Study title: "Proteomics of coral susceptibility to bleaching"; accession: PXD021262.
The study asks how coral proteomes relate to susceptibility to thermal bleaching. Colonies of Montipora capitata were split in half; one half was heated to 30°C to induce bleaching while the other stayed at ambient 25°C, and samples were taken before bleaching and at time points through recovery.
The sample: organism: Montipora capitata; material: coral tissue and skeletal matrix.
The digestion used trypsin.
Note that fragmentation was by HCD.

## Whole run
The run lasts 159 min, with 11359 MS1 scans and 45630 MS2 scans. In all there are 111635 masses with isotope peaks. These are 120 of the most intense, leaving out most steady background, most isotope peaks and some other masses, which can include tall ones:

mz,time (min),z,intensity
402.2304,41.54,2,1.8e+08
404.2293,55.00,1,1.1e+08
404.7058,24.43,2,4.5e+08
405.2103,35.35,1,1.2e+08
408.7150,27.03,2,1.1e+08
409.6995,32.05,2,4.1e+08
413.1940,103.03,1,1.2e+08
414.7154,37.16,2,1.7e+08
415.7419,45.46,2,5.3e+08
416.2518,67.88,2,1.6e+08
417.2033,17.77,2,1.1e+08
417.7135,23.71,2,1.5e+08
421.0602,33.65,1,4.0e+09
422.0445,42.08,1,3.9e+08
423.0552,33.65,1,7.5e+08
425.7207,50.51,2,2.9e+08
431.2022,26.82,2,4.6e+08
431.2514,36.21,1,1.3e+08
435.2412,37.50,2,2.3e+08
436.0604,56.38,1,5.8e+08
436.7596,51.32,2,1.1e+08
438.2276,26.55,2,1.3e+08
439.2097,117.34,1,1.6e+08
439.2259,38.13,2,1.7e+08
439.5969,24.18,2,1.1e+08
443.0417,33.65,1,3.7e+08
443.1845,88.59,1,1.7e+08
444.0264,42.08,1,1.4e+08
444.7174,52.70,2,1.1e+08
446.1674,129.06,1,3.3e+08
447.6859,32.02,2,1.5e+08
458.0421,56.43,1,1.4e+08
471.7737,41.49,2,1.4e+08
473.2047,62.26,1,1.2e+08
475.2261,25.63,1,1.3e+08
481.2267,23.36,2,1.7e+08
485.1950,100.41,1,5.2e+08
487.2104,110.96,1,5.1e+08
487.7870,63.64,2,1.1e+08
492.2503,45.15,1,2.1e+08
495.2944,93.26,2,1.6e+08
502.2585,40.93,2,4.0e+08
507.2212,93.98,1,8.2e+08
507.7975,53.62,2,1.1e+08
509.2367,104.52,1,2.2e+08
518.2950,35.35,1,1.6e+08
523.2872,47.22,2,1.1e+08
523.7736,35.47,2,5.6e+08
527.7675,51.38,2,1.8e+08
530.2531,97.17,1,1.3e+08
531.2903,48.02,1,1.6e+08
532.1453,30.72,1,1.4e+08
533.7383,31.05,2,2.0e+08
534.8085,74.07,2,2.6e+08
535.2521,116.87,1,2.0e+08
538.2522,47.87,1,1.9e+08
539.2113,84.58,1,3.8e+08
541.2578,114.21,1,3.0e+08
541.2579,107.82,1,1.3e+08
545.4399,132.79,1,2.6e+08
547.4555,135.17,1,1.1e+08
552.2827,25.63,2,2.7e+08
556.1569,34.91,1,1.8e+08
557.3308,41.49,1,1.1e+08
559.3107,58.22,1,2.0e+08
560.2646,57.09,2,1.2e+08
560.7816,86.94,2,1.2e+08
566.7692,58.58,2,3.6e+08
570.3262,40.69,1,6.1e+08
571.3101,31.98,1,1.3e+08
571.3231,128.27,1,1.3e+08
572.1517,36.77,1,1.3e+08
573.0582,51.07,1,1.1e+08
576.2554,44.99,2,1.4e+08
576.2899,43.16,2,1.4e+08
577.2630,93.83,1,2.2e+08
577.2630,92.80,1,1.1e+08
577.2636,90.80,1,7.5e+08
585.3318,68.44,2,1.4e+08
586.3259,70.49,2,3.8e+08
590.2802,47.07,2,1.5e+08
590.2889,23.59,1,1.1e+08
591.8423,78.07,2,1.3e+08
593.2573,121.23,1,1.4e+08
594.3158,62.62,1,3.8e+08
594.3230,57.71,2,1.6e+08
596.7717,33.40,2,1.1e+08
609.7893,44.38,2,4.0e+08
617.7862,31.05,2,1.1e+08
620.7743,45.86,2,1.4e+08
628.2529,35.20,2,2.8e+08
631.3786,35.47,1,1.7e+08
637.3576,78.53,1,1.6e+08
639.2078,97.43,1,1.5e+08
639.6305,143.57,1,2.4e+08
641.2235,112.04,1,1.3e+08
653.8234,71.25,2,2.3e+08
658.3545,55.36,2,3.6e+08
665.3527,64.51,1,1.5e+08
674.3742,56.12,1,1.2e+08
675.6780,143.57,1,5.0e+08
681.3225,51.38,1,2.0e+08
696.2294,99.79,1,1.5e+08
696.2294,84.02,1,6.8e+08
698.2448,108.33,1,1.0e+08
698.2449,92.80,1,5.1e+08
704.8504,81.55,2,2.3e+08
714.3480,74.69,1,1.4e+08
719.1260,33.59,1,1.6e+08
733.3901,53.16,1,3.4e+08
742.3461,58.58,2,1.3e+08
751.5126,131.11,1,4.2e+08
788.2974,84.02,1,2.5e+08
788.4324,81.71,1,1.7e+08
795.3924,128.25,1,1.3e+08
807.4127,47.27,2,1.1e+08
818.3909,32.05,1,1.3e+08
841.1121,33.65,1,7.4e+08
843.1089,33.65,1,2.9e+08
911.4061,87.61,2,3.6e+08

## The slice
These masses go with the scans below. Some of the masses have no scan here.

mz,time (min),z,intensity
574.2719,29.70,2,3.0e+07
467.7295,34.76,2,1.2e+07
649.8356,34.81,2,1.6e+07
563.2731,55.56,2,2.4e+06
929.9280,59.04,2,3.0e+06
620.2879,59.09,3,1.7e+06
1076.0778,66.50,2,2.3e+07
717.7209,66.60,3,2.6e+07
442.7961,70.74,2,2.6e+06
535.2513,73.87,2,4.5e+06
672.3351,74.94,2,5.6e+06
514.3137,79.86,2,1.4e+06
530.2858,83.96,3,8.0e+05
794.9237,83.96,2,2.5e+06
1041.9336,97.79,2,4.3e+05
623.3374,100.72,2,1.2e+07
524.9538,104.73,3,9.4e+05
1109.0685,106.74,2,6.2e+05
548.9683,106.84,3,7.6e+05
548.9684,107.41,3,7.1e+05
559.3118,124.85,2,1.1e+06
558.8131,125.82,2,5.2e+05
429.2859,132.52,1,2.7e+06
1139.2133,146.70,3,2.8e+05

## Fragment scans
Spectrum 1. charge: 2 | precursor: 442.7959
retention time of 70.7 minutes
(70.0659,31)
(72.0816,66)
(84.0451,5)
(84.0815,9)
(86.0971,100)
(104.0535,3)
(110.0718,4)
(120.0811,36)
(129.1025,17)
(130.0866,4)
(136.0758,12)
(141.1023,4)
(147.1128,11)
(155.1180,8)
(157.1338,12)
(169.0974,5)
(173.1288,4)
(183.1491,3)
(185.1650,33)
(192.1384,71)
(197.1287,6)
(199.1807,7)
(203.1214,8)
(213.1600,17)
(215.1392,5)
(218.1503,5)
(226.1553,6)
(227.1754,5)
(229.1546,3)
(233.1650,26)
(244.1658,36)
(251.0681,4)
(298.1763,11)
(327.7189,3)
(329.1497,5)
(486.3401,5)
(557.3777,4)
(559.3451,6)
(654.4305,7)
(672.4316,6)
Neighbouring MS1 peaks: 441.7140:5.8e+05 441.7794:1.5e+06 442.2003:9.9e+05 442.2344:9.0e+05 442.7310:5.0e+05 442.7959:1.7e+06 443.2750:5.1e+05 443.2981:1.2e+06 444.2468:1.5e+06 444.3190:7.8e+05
ID: VLLTTLPK - 95%
Assignments: 147.1128 = y(1) +K, 244.1658 = y(2) +P, 559.3451 = y(5) +TTL, 672.4316 = y(6) +L, 213.1600 = b(2) +VL, 129.1025 = y(1)-H2O, 130.0866 = y(1)-NH3, 226.1553 = y(2)-H2O, 185.1650 = a(2), 197.1287 = int(LT-H2O), 199.1807 = int(LL-CO), 215.1392 = int(LT), 227.1754 = int(LL), 70.0659 = imm P, 72.0816 = imm V, 84.0815 = imm K-NH3, 86.0971 = imm L/I

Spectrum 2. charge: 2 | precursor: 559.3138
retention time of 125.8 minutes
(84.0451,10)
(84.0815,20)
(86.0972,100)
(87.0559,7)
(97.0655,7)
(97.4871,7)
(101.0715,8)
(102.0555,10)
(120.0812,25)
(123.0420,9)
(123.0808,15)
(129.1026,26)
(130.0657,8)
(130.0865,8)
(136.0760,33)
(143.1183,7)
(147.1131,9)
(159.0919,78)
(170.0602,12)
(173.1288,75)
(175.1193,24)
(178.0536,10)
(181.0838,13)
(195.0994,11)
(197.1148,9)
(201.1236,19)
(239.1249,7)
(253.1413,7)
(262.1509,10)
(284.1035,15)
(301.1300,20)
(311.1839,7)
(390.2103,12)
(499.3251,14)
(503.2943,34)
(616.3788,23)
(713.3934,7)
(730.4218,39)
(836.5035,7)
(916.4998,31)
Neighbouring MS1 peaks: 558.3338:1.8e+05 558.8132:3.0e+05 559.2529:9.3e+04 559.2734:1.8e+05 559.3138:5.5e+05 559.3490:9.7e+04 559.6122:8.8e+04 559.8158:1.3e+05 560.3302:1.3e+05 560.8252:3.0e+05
ID: SIWNILQSR selected as M+1 - 98%
Assignments: 175.1193 = y(1) +R, 262.1509 = y(2) +S, 390.2103 = y(3) +Q, 503.2943 = y(4) +L, 616.3788 = y(5) +I, 730.4218 = y(6) +N, 916.4998 = y(7) +W, 201.1236 = b(2) +SI, 713.3934 = y(6)-NH3, 173.1288 = a(2), 301.1300 = int(WN), 84.0451 = imm Q-NH3, 86.0972 = imm L/I, 87.0559 = imm N, 101.0715 = imm Q, 159.0919 = imm W

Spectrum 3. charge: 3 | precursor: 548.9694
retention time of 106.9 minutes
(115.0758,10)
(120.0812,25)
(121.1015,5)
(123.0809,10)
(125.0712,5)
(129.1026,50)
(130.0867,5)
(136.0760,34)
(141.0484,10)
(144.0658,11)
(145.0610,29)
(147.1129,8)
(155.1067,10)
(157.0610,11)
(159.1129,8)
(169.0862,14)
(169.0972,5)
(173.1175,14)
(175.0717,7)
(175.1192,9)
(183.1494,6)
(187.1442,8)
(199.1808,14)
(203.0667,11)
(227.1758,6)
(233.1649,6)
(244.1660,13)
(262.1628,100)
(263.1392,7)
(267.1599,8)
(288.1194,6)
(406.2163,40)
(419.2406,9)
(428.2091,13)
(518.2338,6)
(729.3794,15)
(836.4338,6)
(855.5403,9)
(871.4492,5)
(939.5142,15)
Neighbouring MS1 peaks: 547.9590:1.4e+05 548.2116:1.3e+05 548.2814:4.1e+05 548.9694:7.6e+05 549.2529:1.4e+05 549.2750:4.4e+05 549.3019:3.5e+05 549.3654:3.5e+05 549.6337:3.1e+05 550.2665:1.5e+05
ID: SDVYLKPLPDTTAPK - 90%
Assignments: 147.1129 = y(1) +K, 244.1660 = y(2) +P, 729.3794 = y(7), 939.5142 = y(9) +PL, 203.0667 = b(2) +SD, 129.1026 = y(1)-H2O, 130.0867 = y(1)-NH3, 175.0717 = a(2), 136.0760 = imm Y

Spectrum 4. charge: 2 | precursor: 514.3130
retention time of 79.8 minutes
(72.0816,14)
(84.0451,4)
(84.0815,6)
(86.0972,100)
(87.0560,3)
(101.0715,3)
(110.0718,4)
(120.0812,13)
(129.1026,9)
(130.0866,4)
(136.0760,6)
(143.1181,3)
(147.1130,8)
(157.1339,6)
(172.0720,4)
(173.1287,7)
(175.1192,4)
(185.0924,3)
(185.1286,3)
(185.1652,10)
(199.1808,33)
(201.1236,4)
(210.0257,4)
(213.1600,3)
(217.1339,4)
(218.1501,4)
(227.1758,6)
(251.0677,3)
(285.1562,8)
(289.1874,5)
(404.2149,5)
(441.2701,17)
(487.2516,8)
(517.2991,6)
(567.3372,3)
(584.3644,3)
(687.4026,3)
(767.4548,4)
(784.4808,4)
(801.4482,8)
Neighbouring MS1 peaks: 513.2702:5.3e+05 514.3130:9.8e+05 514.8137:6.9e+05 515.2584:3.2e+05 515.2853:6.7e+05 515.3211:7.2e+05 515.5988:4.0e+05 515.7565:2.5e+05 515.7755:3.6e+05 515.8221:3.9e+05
ID: LINGILDAAK - 99%
Assignments: 147.1130 = y(1) +K, 218.1501 = y(2) +A, 289.1874 = y(3) +A, 404.2149 = y(4) +D, 517.2991 = y(5) +L, 687.4026 = y(7) +GI, 801.4482 = y(8) +N, 227.1758 = b(2) +LI, 129.1026 = y(1)-H2O, 130.0866 = y(1)-NH3, 201.1236 = y(2)-NH3, 199.1808 = a(2), 172.0720 = int(NG), 285.1562 = int(ING), 84.0815 = imm K-NH3, 86.0972 = imm L/I, 87.0560 = imm N

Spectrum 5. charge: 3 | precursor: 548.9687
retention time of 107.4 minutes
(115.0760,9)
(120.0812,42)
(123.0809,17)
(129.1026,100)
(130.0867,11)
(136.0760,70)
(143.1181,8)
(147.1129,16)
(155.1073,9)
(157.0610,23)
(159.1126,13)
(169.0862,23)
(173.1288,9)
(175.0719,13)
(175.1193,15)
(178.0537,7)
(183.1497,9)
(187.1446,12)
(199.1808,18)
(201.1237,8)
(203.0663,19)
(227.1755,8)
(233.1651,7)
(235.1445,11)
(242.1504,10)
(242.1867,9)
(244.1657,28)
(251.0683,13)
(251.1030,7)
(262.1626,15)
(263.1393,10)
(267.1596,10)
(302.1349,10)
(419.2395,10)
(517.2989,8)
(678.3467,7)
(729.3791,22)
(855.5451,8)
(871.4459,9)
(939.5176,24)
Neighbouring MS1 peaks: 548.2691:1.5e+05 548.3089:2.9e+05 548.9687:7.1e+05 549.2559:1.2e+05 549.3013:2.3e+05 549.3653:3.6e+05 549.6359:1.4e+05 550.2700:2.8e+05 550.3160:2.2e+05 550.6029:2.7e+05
The same precursor as scan 3. Shared peaks include that scan's b(2), y(1), y(2), y(7) and y(9).
ID: SDVYLKPLPDTTAPK - 99%
Assignments: 147.1129 = y(1) +K, 244.1657 = y(2) +P, 517.2989 = y(5) +TTA, 729.3791 = y(7) +PD, 939.5176 = y(9) +PL, 203.0663 = b(2) +SD, 302.1349 = b(3) +V, 129.1026 = y(1)-H2O, 130.0867 = y(1)-NH3, 175.0719 = a(2), 136.0760 = imm Y

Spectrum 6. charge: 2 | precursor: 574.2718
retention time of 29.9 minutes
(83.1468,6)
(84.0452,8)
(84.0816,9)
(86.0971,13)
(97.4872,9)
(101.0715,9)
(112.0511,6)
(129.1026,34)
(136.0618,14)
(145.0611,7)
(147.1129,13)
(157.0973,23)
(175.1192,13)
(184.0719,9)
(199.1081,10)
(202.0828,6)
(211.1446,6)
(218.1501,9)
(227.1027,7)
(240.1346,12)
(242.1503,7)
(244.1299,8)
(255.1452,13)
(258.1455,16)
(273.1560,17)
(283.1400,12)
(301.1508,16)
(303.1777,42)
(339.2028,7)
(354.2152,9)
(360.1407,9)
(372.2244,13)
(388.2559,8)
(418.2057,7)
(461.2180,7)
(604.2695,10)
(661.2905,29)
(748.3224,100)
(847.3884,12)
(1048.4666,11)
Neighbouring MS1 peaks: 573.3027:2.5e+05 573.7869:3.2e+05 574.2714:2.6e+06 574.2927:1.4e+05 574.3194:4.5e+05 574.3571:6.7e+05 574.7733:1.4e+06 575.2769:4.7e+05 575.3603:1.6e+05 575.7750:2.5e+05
ID: VGSGVSGGEDGAR - 99%
Assignments: 175.1192 = y(1) +R, 303.1777 = y(3) +GA, 418.2057 = y(4) +D, 604.2695 = y(6) +GE, 661.2905 = y(7) +G, 748.3224 = y(8) +S, 847.3884 = y(9) +V, 1048.4666 = y(12) +GSG, 157.0973 = b(2) +VG, 244.1299 = b(3) +S, 301.1508 = b(4) +G, 283.1400 = b(4)-H2O, 129.1026 = a(2), 273.1560 = a(4), 145.0611 = int(GS), 184.0719 = int(GSG-H2O), 202.0828 = int(GSG), 84.0452 = imm E-H2O

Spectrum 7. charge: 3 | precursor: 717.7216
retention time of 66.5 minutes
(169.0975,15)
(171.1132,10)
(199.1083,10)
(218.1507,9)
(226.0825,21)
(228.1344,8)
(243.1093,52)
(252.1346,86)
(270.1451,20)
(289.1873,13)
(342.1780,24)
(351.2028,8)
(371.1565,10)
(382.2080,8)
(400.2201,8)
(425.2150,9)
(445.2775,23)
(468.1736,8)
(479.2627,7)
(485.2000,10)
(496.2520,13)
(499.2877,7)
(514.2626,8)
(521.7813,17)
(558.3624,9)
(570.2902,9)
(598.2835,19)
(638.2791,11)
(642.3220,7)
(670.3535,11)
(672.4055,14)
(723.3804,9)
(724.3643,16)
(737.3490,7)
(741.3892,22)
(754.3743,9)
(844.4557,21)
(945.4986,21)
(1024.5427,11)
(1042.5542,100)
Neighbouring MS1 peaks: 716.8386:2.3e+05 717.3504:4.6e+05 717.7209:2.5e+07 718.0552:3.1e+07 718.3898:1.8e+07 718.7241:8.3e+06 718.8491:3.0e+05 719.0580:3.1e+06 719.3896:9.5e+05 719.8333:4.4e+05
ID: NQVTAVGAPATVPTGDNIGVAAK - 99%
Assignments: 218.1507 = y(2) +AK, 289.1873 = y(3) +A, 445.2775 = y(5) +GV, 558.3624 = y(6) +I, 672.4055 = y(7) +N, 844.4557 = y(9) +GD, 945.4986 = y(10) +T, 1042.5542 = y(11) +P, 521.7813 = y(11)(2+), 243.1093 = b(2) +NQ, 342.1780 = b(3) +V, 514.2626 = b(5) +TA, 670.3535 = b(7) +VG, 741.3892 = b(8) +A, 1024.5427 = y(11)-H2O, 226.0825 = b(2)-NH3, 425.2150 = b(4)-H2O, 496.2520 = b(5)-H2O, 723.3804 = b(8)-H2O, 724.3643 = b(8)-NH3, 169.0975 = int(AP), 171.1132 = int(AV), 199.1083 = int(PT), 228.1344 = int(QV), 252.1346 = int(PAT-H2O), 270.1451 = int(PAT), 371.1565 = int(PTGD), 400.2201 = int(QVTA), 485.2000 = int(PTGDN), 598.2835 = int(PTGDNI)

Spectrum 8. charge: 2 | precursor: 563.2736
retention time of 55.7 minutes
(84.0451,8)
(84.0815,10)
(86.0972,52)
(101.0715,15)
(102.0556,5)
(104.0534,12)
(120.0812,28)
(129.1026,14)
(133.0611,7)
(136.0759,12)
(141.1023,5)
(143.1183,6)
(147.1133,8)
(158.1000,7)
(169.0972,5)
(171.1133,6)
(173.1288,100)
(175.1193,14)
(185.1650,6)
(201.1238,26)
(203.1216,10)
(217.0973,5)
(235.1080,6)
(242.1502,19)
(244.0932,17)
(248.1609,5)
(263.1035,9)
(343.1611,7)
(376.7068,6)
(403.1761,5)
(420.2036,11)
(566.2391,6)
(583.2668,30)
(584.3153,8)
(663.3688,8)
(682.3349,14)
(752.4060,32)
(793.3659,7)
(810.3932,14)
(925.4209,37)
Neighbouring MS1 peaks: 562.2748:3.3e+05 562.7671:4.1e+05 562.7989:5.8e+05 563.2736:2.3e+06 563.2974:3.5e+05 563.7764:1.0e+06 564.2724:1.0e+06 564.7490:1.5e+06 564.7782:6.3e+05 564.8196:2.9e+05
ID: TVDQVYGGMR - 99%
Assignments: 175.1193 = y(1) +R, 420.2036 = y(4) +GGM, 583.2668 = y(5) +Y, 682.3349 = y(6) +V, 810.3932 = y(7) +Q, 925.4209 = y(8) +D, 201.1238 = b(2) +TV, 403.1761 = y(4)-NH3, 566.2391 = y(5)-NH3, 793.3659 = y(7)-NH3, 173.1288 = a(2), 244.0932 = int(DQ), 343.1611 = int(VDQ), 84.0451 = imm Q-NH3, 101.0715 = imm Q, 104.0534 = imm M, 136.0759 = imm Y

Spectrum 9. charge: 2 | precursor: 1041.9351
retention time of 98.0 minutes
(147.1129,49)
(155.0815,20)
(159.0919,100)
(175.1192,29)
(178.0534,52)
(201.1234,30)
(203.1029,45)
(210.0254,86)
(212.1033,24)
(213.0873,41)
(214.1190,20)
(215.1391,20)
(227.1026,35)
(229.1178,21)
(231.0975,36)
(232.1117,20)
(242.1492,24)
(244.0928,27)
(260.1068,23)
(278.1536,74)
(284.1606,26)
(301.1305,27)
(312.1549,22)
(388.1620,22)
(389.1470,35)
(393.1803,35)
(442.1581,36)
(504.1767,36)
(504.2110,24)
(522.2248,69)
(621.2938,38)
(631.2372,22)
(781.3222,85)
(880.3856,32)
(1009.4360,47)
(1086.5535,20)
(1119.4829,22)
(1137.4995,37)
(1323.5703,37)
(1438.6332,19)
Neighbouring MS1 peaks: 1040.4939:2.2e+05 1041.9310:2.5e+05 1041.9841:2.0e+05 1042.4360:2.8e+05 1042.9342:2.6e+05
ID: TQ[+0.9840]DGGWNWQEVC[+57.0215]VEDMK - 85%; else TQDGGWN[+0.9840]WQEVC[+57.0215]VEDMK - 5%
Assignments for the first candidate: 147.1129 = y(1) +K, 278.1536 = y(2) +M, 393.1803 = y(3) +D, 522.2248 = y(4) +E, 621.2938 = y(5) +V, 781.3222 = y(6) +C[+57.0215], 880.3856 = y(7) +V, 1009.4360 = y(8) +E, 1137.4995 = y(9) +Q, 1323.5703 = y(10) +W, 231.0975 = b(2) +TQ[+0.9840], 504.2110 = y(4)-H2O, 1119.4829 = y(9)-H2O, 213.0873 = b(2)-H2O, 442.1581 = b(5)-H2O, 203.1029 = a(2), 201.1234 = int(EV-CO), 229.1178 = int(EV), 232.1117 = int(VC[+57.0215]-CO), 260.1068 = int(VC[+57.0215]), 301.1305 = int(WN), 389.1470 = int(EVC[+57.0215]), 504.1767 = int(C[+57.0215]VED), 159.0919 = imm W

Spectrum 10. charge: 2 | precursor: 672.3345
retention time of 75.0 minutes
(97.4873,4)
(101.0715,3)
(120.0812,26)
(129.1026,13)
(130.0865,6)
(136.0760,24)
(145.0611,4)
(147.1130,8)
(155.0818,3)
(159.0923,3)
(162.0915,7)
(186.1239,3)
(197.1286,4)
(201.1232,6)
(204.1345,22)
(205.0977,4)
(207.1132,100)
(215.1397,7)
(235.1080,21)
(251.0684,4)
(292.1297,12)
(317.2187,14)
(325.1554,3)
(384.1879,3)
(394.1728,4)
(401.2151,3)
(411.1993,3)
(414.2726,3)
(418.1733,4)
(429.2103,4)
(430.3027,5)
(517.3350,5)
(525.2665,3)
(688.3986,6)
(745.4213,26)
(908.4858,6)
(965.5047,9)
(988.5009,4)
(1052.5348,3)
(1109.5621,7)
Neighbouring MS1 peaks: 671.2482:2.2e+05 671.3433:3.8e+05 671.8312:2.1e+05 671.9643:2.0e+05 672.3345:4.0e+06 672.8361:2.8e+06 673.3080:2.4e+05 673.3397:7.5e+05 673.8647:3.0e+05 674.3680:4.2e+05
ID: SFGSGYGGNSLLGK - 99%
Assignments: 147.1130 = y(1) +K, 204.1345 = y(2) +G, 317.2187 = y(3) +L, 430.3027 = y(4) +L, 517.3350 = y(5) +S, 688.3986 = y(7) +GN, 745.4213 = y(8) +G, 908.4858 = y(9) +Y, 965.5047 = y(10) +G, 1052.5348 = y(11) +S, 1109.5621 = y(12) +G, 235.1080 = b(2) +SF, 292.1297 = b(3) +G, 129.1026 = y(1)-H2O, 130.0865 = y(1)-NH3, 186.1239 = y(2)-H2O, 418.1733 = b(5)-H2O, 207.1132 = a(2), 145.0611 = int(GS), 201.1232 = int(SL), 205.0977 = int(FG), 120.0812 = imm F, 136.0760 = imm Y

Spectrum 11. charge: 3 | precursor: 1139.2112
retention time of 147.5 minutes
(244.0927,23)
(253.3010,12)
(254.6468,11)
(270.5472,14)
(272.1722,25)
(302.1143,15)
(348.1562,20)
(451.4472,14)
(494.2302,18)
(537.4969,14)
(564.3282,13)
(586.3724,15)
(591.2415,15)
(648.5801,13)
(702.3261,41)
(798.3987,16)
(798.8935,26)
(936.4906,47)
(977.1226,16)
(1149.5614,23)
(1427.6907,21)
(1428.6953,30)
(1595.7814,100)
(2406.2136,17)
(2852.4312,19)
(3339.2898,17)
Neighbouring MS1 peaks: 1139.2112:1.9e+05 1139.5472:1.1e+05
ID: AFENELGVQEPVGFWDPAGFTADGSVENFKR selected as M+2 - 60%; else something unlisted - 40%
Assignments: 564.3282 = y(4), 936.4906 = y(8), 1427.6907 = y(13), 1595.7814 = y(15) +PA, 798.3987 = y(15)(2+), 348.1562 = b(3) +AFE, 591.2415 = b(5) +NE, 244.0927 = int(ADG), 702.3261 = int(PVGFWD), 798.8935 = y(15)(2+) M+1, 1428.6953 = y(13) M+1

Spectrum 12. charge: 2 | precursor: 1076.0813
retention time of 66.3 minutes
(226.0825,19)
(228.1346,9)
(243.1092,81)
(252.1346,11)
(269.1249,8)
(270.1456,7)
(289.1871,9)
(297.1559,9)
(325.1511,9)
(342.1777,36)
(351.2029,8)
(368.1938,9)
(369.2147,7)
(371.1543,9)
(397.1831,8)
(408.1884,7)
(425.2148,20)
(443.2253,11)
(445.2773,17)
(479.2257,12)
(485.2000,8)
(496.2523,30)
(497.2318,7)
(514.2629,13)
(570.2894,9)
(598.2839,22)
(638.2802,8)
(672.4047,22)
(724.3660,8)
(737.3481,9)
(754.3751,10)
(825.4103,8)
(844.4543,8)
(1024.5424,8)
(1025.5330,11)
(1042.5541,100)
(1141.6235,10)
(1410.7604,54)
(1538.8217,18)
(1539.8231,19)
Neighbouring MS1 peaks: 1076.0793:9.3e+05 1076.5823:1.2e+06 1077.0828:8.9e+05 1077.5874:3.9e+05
Same neutral mass as scan 7, in a different charge state and at about the same time. The peaks in common include scan 7's b(2), b(3), b(5), y(3), y(5), y(7), y(9) and y(11).
ID: NQVTAVGAPATVPTGDNIGVAAK - 99%
Assignments: 289.1871 = y(3) +AAK, 445.2773 = y(5) +GV, 672.4047 = y(7) +NI, 844.4543 = y(9) +GD, 1042.5541 = y(11) +PT, 1141.6235 = y(12) +V, 1410.7604 = y(15) +PAT, 1538.8217 = y(17) +GA, 243.1092 = b(2) +NQ, 342.1777 = b(3) +V, 443.2253 = b(4) +T, 514.2629 = b(5) +A, 1024.5424 = y(11)-H2O, 1025.5330 = y(11)-NH3, 226.0825 = b(2)-NH3, 325.1511 = b(3)-NH3, 425.2148 = b(4)-H2O, 496.2523 = b(5)-H2O, 497.2318 = b(5)-NH3, 724.3660 = b(8)-NH3, 228.1346 = int(QV), 252.1346 = int(PAT-H2O), 270.1456 = int(PAT), 297.1559 = int(GAPA), 369.2147 = int(PATV), 371.1543 = int(PTGD), 485.2000 = int(PTGDN), 598.2839 = int(PTGDNI), 1539.8231 = y(17) M+1

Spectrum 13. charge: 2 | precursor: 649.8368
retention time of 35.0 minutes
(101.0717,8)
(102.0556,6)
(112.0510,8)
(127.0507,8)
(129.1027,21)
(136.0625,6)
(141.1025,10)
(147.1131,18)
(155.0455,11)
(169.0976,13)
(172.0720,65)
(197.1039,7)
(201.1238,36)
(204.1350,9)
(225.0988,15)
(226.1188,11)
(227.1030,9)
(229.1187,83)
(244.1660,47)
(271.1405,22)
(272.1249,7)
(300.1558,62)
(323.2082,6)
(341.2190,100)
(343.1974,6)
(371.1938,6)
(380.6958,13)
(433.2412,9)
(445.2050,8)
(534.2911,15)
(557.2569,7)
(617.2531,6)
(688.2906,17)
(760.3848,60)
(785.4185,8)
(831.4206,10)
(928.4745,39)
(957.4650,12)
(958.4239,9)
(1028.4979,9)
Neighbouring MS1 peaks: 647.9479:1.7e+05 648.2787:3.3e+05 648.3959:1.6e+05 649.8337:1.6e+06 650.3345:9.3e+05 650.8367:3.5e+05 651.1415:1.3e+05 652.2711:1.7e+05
ID: VEAAPAPETTQGK - 99%
Assignments: 147.1131 = y(1) +K, 204.1350 = y(2) +G, 433.2412 = y(4) +TQ, 534.2911 = y(5) +T, 760.3848 = y(7) +PE, 380.6958 = y(7)(2+), 831.4206 = y(8) +A, 928.4745 = y(9) +P, 229.1187 = b(2) +VE, 300.1558 = b(3) +A, 371.1938 = b(4) +A, 129.1027 = y(1)-H2O, 201.1238 = a(2), 343.1974 = a(4), 141.1025 = int(AP-CO), 169.0976 = int(AP), 227.1030 = int(PE), 272.1249 = int(EAA), 557.2569 = int(PETTQ), 101.0717 = imm Q, 102.0556 = imm E

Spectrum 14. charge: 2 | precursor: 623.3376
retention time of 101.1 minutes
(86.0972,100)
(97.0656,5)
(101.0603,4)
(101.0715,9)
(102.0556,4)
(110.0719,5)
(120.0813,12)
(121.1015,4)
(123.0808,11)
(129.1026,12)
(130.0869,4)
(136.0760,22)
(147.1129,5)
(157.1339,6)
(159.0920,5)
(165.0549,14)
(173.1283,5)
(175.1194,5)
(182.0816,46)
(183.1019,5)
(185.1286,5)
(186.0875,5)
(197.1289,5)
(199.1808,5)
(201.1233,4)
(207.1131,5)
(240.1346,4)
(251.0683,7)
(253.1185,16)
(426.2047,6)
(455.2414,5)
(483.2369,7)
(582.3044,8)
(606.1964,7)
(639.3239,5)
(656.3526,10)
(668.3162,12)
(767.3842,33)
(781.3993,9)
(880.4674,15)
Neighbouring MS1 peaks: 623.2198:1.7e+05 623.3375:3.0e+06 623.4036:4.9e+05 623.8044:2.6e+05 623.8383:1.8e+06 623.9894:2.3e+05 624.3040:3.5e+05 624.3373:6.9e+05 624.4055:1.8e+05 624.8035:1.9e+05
ID: VPAAGWGQILAY - 99%
Assignments: 182.0816 = y(1) +Y, 253.1185 = y(2) +A, 197.1289 = b(2) +VP, 582.3044 = b(6), 639.3239 = b(7) +G, 767.3842 = b(8) +Q, 880.4674 = b(9) +I, 157.1339 = int(LA-CO), 185.1286 = int(LA), 186.0875 = int(GQ), 240.1346 = int(PAA), 483.2369 = int(PAAGW), 86.0972 = imm L/I, 101.0715 = imm Q, 136.0760 = imm Y, 159.0920 = imm W

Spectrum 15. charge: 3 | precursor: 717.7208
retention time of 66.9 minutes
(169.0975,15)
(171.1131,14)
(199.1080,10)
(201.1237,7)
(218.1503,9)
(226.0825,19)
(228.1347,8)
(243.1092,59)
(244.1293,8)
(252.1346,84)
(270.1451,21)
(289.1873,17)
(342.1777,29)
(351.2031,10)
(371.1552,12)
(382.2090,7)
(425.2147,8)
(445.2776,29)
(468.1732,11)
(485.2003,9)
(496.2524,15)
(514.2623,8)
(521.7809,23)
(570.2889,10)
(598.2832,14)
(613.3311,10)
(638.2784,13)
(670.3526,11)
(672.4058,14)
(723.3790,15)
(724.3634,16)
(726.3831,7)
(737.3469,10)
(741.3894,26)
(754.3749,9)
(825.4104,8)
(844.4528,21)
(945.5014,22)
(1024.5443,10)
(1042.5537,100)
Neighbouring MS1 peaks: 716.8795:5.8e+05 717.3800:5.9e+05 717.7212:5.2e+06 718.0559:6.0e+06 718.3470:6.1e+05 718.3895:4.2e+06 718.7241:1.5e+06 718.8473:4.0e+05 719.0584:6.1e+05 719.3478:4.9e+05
The same precursor as scan 7 and at about the same time. The peaks in common include that scan's y(2), y(3), y(5), y(7), y(9), y(10), y(11) and y(11)(2+).
ID: NQVTAVGAPATVPTGDNIGVAAK - 99%
Assignments: 218.1503 = y(2) +AK, 289.1873 = y(3) +A, 445.2776 = y(5) +GV, 672.4058 = y(7) +NI, 844.4528 = y(9) +GD, 945.5014 = y(10) +T, 1042.5537 = y(11) +P, 521.7809 = y(11)(2+), 243.1092 = b(2) +NQ, 342.1777 = b(3) +V, 514.2623 = b(5) +TA, 613.3311 = b(6) +V, 670.3526 = b(7) +G, 741.3894 = b(8) +A, 201.1237 = y(2)-NH3, 1024.5443 = y(11)-H2O, 226.0825 = b(2)-NH3, 425.2147 = b(4)-H2O, 496.2524 = b(5)-H2O, 723.3790 = b(8)-H2O, 724.3634 = b(8)-NH3, 169.0975 = int(AP), 171.1131 = int(AV), 199.1080 = int(PT), 228.1347 = int(QV), 252.1346 = int(PAT-H2O), 270.1451 = int(PAT), 371.1552 = int(PTGD), 485.2003 = int(PTGDN), 598.2832 = int(PTGDNI)

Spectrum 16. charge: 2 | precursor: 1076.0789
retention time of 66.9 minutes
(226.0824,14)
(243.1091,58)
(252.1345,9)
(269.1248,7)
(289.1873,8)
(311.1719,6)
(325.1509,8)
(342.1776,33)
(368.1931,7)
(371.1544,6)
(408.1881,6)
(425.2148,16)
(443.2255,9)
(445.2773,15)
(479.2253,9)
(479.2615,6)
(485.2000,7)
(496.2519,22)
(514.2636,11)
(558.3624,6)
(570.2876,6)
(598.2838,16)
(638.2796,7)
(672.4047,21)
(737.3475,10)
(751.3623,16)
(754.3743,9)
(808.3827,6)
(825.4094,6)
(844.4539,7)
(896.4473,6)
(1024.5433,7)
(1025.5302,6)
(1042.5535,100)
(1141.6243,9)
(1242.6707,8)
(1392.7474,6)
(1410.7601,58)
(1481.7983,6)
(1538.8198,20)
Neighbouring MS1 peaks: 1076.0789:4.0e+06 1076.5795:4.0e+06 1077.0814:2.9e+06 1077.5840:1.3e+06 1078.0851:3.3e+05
The same neutral mass as scan 7, in a different charge state and at about the same time. Recurring here: that scan's b(3), b(5), y(3), y(5), y(6), y(7), y(9) and y(11).
ID: NQVTAVGAPATVPTGDNIGVAAK - 99%
Assignments: 289.1873 = y(3) +AAK, 445.2773 = y(5) +GV, 558.3624 = y(6) +I, 672.4047 = y(7) +N, 844.4539 = y(9) +GD, 1042.5535 = y(11) +PT, 1141.6243 = y(12) +V, 1242.6707 = y(13) +T, 1410.7601 = y(15) +PA, 1481.7983 = y(16) +A, 1538.8198 = y(17) +G, 243.1091 = b(2) +NQ, 342.1776 = b(3) +V, 443.2255 = b(4) +T, 514.2636 = b(5) +A, 1024.5433 = y(11)-H2O, 1025.5302 = y(11)-NH3, 1392.7474 = y(15)-H2O, 226.0824 = b(2)-NH3, 325.1509 = b(3)-NH3, 425.2148 = b(4)-H2O, 496.2519 = b(5)-H2O, 371.1544 = int(PTGD), 485.2000 = int(PTGDN), 598.2838 = int(PTGDNI)

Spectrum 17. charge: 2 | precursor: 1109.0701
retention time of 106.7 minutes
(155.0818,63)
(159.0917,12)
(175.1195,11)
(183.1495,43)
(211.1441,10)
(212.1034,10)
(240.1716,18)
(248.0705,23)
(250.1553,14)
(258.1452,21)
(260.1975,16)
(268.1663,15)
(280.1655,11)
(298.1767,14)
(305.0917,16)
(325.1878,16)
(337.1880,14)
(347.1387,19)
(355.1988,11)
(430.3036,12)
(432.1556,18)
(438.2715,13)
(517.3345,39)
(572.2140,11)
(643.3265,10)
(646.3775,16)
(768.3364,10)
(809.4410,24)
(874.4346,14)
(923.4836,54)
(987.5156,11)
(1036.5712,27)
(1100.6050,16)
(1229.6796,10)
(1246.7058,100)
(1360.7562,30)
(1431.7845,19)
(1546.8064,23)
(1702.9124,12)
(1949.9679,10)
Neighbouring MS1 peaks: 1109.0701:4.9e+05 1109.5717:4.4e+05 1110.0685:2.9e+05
ID: GPISC[+57.0215]GVDANPLLNYESGIIK - 99%
Assignments: 260.1975 = y(2) +IK, 430.3036 = y(4) +GI, 517.3345 = y(5) +S, 646.3775 = y(6) +E, 809.4410 = y(7) +Y, 923.4836 = y(8) +N, 1036.5712 = y(9) +L, 1246.7058 = y(11) +PL, 1360.7562 = y(12) +N, 1431.7845 = y(13) +A, 1546.8064 = y(14) +D, 1702.9124 = y(16) +GV, 1949.9679 = y(18) +SC[+57.0215], 155.0818 = b(2) +GP, 268.1663 = b(3) +I, 355.1988 = b(4) +S, 1229.6796 = y(11)-NH3, 250.1553 = b(3)-H2O, 337.1880 = b(4)-H2O, 768.3364 = b(8)-H2O, 240.1716 = a(3), 183.1495 = int(PI-CO), 211.1441 = int(PI), 212.1034 = int(NP), 248.0705 = int(SC[+57.0215]), 258.1452 = int(SGI), 280.1655 = int(PIS-H2O), 298.1767 = int(PIS), 305.0917 = int(SC[+57.0215]G), 325.1878 = int(NPL), 432.1556 = int(C[+57.0215]GVD), 438.2715 = int(NPLL)

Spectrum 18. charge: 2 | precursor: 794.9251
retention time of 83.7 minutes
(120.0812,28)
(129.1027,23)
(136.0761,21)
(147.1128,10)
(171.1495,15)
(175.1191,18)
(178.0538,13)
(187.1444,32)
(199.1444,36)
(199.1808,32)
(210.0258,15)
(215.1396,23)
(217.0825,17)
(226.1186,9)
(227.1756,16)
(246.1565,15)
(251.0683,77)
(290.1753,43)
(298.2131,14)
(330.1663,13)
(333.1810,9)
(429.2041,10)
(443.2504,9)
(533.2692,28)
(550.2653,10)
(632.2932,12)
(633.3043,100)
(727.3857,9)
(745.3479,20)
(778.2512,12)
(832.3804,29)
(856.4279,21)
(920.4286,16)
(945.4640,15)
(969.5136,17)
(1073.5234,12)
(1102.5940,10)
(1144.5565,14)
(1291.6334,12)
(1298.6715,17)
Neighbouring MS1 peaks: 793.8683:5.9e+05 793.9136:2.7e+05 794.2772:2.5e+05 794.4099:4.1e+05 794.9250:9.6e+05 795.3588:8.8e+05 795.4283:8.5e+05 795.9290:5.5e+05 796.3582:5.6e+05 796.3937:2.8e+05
ID: IISELIENGM[+15.9949]NIAR - 90%
Assignments: 175.1191 = y(1) +R, 246.1565 = y(2) +A, 920.4286 = y(8), 227.1756 = b(2) +II, 443.2504 = b(4) +SE, 727.3857 = y(7)-CH4SO, 856.4279 = y(8)-CH4SO, 969.5136 = y(9)-CH4SO, 1298.6715 = y(12)-CH4SO, 199.1808 = a(2)

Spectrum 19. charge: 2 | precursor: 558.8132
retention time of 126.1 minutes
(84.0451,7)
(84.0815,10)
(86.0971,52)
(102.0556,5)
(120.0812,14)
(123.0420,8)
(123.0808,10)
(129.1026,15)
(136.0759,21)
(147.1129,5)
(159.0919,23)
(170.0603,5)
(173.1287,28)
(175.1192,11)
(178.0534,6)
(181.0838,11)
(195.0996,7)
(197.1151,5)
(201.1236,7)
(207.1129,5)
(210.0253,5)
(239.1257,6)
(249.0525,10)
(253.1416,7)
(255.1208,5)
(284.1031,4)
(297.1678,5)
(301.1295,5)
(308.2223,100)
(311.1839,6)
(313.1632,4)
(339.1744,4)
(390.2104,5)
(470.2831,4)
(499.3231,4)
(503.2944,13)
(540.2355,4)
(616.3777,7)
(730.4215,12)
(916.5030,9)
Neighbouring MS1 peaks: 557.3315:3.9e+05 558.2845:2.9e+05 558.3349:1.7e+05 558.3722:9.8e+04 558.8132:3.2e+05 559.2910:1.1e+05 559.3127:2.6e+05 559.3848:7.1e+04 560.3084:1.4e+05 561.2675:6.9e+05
ID: SIWNILQSR - 85%; else SLWNLAREK - 10%
Assignments for the first candidate: 175.1192 = y(1) +R, 390.2104 = y(3) +QS, 503.2944 = y(4) +L, 616.3777 = y(5) +I, 730.4215 = y(6) +N, 916.5030 = y(7) +W, 201.1236 = b(2) +SI, 173.1287 = a(2), 84.0451 = imm Q-NH3, 86.0971 = imm L/I, 159.0919 = imm W

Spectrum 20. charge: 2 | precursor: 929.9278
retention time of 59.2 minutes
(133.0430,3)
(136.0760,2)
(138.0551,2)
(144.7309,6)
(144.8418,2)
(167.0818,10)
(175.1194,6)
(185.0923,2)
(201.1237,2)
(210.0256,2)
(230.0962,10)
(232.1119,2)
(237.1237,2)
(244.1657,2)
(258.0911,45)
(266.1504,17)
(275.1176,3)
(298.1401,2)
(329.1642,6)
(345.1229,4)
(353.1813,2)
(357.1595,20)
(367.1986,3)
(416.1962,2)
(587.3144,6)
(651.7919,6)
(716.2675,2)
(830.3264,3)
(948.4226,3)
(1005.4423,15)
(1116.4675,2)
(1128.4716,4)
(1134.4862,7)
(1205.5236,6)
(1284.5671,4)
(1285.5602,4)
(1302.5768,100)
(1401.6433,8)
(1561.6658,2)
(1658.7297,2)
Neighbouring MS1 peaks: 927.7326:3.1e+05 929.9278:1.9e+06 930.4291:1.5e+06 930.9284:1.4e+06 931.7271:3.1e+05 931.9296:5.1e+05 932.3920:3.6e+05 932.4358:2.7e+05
ID: LSPC[+57.0215]VPAEGSC[+57.0215]NPSLDR - 99%
Assignments: 175.1194 = y(1) +R, 587.3144 = y(5), 948.4226 = y(8) +SC[+57.0215]N, 1005.4423 = y(9) +G, 1134.4862 = y(10) +E, 1205.5236 = y(11) +A, 1302.5768 = y(12) +P, 651.7919 = y(12)(2+), 1401.6433 = y(13) +V, 1561.6658 = y(14) +C[+57.0215], 1658.7297 = y(15) +P, 201.1237 = b(2) +LS, 1116.4675 = y(10)-H2O, 1284.5671 = y(12)-H2O, 1285.5602 = y(12)-NH3, 167.0818 = int(SP-H2O), 185.0923 = int(SP), 230.0962 = int(PC[+57.0215]-CO), 258.0911 = int(PC[+57.0215]), 298.1401 = int(PAE), 345.1229 = int(SPC[+57.0215]), 357.1595 = int(PC[+57.0215]V), 133.0430 = imm C(cam)

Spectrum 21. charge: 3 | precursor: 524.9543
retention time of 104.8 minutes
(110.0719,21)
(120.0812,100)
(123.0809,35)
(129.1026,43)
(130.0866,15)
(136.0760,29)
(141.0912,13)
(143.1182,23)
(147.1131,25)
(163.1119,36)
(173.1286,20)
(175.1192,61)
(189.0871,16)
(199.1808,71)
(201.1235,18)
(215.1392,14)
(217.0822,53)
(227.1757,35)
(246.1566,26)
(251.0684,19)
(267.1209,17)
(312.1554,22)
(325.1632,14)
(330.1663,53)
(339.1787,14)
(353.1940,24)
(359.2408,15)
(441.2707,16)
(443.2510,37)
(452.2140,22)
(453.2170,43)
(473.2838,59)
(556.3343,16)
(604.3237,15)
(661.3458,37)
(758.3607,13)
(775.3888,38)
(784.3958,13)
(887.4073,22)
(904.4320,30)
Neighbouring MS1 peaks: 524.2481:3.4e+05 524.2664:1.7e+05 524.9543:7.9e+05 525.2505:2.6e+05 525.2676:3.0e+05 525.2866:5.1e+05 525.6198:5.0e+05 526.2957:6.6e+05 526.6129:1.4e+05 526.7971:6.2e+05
Compared with scan 18, the neutral mass is about 15.99 Da lighter. Shared peaks include scan 18's b(2), b(4), y(1) and y(2). Moved by the same mass: scan 18's y(8) to 904.4320.
ID: IISELIENGMNIAR - 99%
Assignments: 175.1192 = y(1) +R, 246.1566 = y(2) +A, 359.2408 = y(3) +I, 473.2838 = y(4) +N, 604.3237 = y(5) +M, 661.3458 = y(6) +G, 775.3888 = y(7) +N, 904.4320 = y(8) +E, 227.1757 = b(2) +II, 443.2510 = b(4) +SE, 556.3343 = b(5) +L, 758.3607 = y(7)-NH3, 887.4073 = y(8)-NH3, 199.1808 = a(2), 312.1554 = int(ISE-H2O), 330.1663 = int(ISE)

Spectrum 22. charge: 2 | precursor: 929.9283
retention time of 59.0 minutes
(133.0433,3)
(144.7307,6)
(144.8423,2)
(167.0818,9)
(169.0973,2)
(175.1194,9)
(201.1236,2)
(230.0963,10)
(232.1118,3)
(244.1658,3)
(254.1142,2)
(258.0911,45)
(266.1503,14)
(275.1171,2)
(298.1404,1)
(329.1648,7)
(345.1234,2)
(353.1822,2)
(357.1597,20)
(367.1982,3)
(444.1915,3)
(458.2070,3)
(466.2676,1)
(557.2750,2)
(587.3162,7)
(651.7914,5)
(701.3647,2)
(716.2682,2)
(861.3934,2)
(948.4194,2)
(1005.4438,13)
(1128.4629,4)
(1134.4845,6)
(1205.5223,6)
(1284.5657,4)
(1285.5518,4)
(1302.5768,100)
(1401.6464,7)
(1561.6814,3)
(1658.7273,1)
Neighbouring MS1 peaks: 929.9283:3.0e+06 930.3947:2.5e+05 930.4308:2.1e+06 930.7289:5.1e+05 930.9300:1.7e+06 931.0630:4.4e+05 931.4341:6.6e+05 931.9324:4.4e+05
Same precursor as scan 20 and at about the same time. Recurring here: that scan's y(9), y(10), y(11), y(12), y(12)(2+), y(13), y(14) and y(15).
ID: LSPC[+57.0215]VPAEGSC[+57.0215]NPSLDR - 99%
Assignments: 175.1194 = y(1) +R, 587.3162 = y(5), 701.3647 = y(6) +N, 861.3934 = y(7) +C[+57.0215], 948.4194 = y(8) +S, 1005.4438 = y(9) +G, 1134.4845 = y(10) +E, 1205.5223 = y(11) +A, 1302.5768 = y(12) +P, 651.7914 = y(12)(2+), 1401.6464 = y(13) +V, 1561.6814 = y(14) +C[+57.0215], 1658.7273 = y(15) +P, 201.1236 = b(2) +LS, 458.2070 = b(4) +PC[+57.0215], 557.2750 = b(5) +V, 1284.5657 = y(12)-H2O, 1285.5518 = y(12)-NH3, 169.0973 = int(PA), 230.0963 = int(PC[+57.0215]-CO), 258.0911 = int(PC[+57.0215]), 298.1404 = int(PAE), 345.1234 = int(SPC[+57.0215]), 357.1597 = int(PC[+57.0215]V), 444.1915 = int(SPC[+57.0215]V), 133.0433 = imm C(cam)

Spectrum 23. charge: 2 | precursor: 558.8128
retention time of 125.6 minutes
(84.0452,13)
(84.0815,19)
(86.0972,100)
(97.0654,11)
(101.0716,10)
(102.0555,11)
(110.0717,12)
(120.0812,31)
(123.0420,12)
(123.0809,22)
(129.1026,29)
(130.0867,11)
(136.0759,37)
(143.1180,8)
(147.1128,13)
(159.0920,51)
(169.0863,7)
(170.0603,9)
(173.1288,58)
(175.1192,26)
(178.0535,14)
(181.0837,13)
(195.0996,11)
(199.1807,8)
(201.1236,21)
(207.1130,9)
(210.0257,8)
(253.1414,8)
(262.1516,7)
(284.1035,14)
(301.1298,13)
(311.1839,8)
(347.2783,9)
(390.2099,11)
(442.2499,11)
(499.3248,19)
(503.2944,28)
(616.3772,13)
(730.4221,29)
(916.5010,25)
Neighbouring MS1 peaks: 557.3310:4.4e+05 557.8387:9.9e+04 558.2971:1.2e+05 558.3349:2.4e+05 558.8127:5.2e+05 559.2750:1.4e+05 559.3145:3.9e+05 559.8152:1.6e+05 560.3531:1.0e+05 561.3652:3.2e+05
Same precursor as scan 19. Shared peaks include that scan's b(2), y(1), y(3), y(4), y(5), y(6) and y(7).
ID: SIWNILQSR - 60%; else SLWNLAREK - 40%
Assignments for the first candidate: 175.1192 = y(1) +R, 262.1516 = y(2) +S, 390.2099 = y(3) +Q, 503.2944 = y(4) +L, 616.3772 = y(5) +I, 730.4221 = y(6) +N, 916.5010 = y(7) +W, 201.1236 = b(2) +SI, 173.1288 = a(2), 301.1298 = int(WN), 84.0452 = imm Q-NH3, 86.0972 = imm L/I, 101.0716 = imm Q, 159.0920 = imm W

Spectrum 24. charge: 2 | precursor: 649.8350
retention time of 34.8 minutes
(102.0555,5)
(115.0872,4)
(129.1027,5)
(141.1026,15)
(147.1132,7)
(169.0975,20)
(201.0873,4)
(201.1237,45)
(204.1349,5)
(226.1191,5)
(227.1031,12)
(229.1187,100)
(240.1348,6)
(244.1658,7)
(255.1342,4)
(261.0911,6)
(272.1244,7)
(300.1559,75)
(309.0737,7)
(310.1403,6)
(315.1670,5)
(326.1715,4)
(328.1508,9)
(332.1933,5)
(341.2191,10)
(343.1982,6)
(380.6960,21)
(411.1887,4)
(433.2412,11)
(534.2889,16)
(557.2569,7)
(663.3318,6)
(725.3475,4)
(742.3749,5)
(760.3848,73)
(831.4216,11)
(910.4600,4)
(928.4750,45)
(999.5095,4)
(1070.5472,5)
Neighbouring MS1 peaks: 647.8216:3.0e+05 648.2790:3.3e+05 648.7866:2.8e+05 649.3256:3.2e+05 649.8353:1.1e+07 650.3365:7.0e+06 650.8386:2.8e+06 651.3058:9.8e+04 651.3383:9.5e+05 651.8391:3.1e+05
Same precursor as scan 13 and at about the same time. Recurring here: scan 13's y(1), y(2), y(4), y(5), y(7), y(7)(2+), y(8) and y(9).
ID: VEAAPAPETTQGK - 99%
Assignments: 147.1132 = y(1) +K, 204.1349 = y(2) +G, 332.1933 = y(3) +Q, 433.2412 = y(4) +T, 534.2889 = y(5) +T, 663.3318 = y(6) +E, 760.3848 = y(7) +P, 380.6960 = y(7)(2+), 831.4216 = y(8) +A, 928.4750 = y(9) +P, 999.5095 = y(10) +A, 1070.5472 = y(11) +A, 229.1187 = b(2) +VE, 300.1559 = b(3) +A, 129.1027 = y(1)-H2O, 315.1670 = y(3)-NH3, 742.3749 = y(7)-H2O, 910.4600 = y(9)-H2O, 201.1237 = a(2), 141.1026 = int(AP-CO), 169.0975 = int(AP), 201.0873 = int(EA), 227.1031 = int(PE), 240.1348 = int(AAP), 272.1244 = int(EAA), 310.1403 = int(PET-H2O), 328.1508 = int(PET), 557.2569 = int(PETTQ), 102.0555 = imm E

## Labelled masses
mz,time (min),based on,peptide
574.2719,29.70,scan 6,VGSGVSGGEDGAR
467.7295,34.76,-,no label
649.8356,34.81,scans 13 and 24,VEAAPAPETTQGK
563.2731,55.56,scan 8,TVDQVYGGMR
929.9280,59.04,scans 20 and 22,LSPC[+57.0215]VPAEGSC[+57.0215]NPSLDR
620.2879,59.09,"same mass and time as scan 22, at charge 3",LSPC[+57.0215]VPAEGSC[+57.0215]NPSLDR
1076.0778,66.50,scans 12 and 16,NQVTAVGAPATVPTGDNIGVAAK
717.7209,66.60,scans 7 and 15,NQVTAVGAPATVPTGDNIGVAAK
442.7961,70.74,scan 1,VLLTTLPK
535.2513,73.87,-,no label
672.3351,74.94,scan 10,SFGSGYGGNSLLGK
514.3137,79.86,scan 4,LINGILDAAK
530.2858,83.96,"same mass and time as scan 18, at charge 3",IISELIENGM[+15.9949]NIAR
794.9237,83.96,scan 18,IISELIENGM[+15.9949]NIAR
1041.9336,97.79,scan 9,TQ[+0.9840]DGGWNWQEVC[+57.0215]VEDMK
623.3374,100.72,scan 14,VPAAGWGQILAY
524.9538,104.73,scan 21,IISELIENGMNIAR
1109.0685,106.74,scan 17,GPISC[+57.0215]GVDANPLLNYESGIIK
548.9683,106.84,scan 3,SDVYLKPLPDTTAPK
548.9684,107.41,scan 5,SDVYLKPLPDTTAPK
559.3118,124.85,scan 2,SIWNILQSR selected as M+1
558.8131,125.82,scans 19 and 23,SIWNILQSR
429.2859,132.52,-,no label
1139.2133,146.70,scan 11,AFENELGVQEPVGFWDPAGFTADGSVENFKR selected as M+2 (uncertain)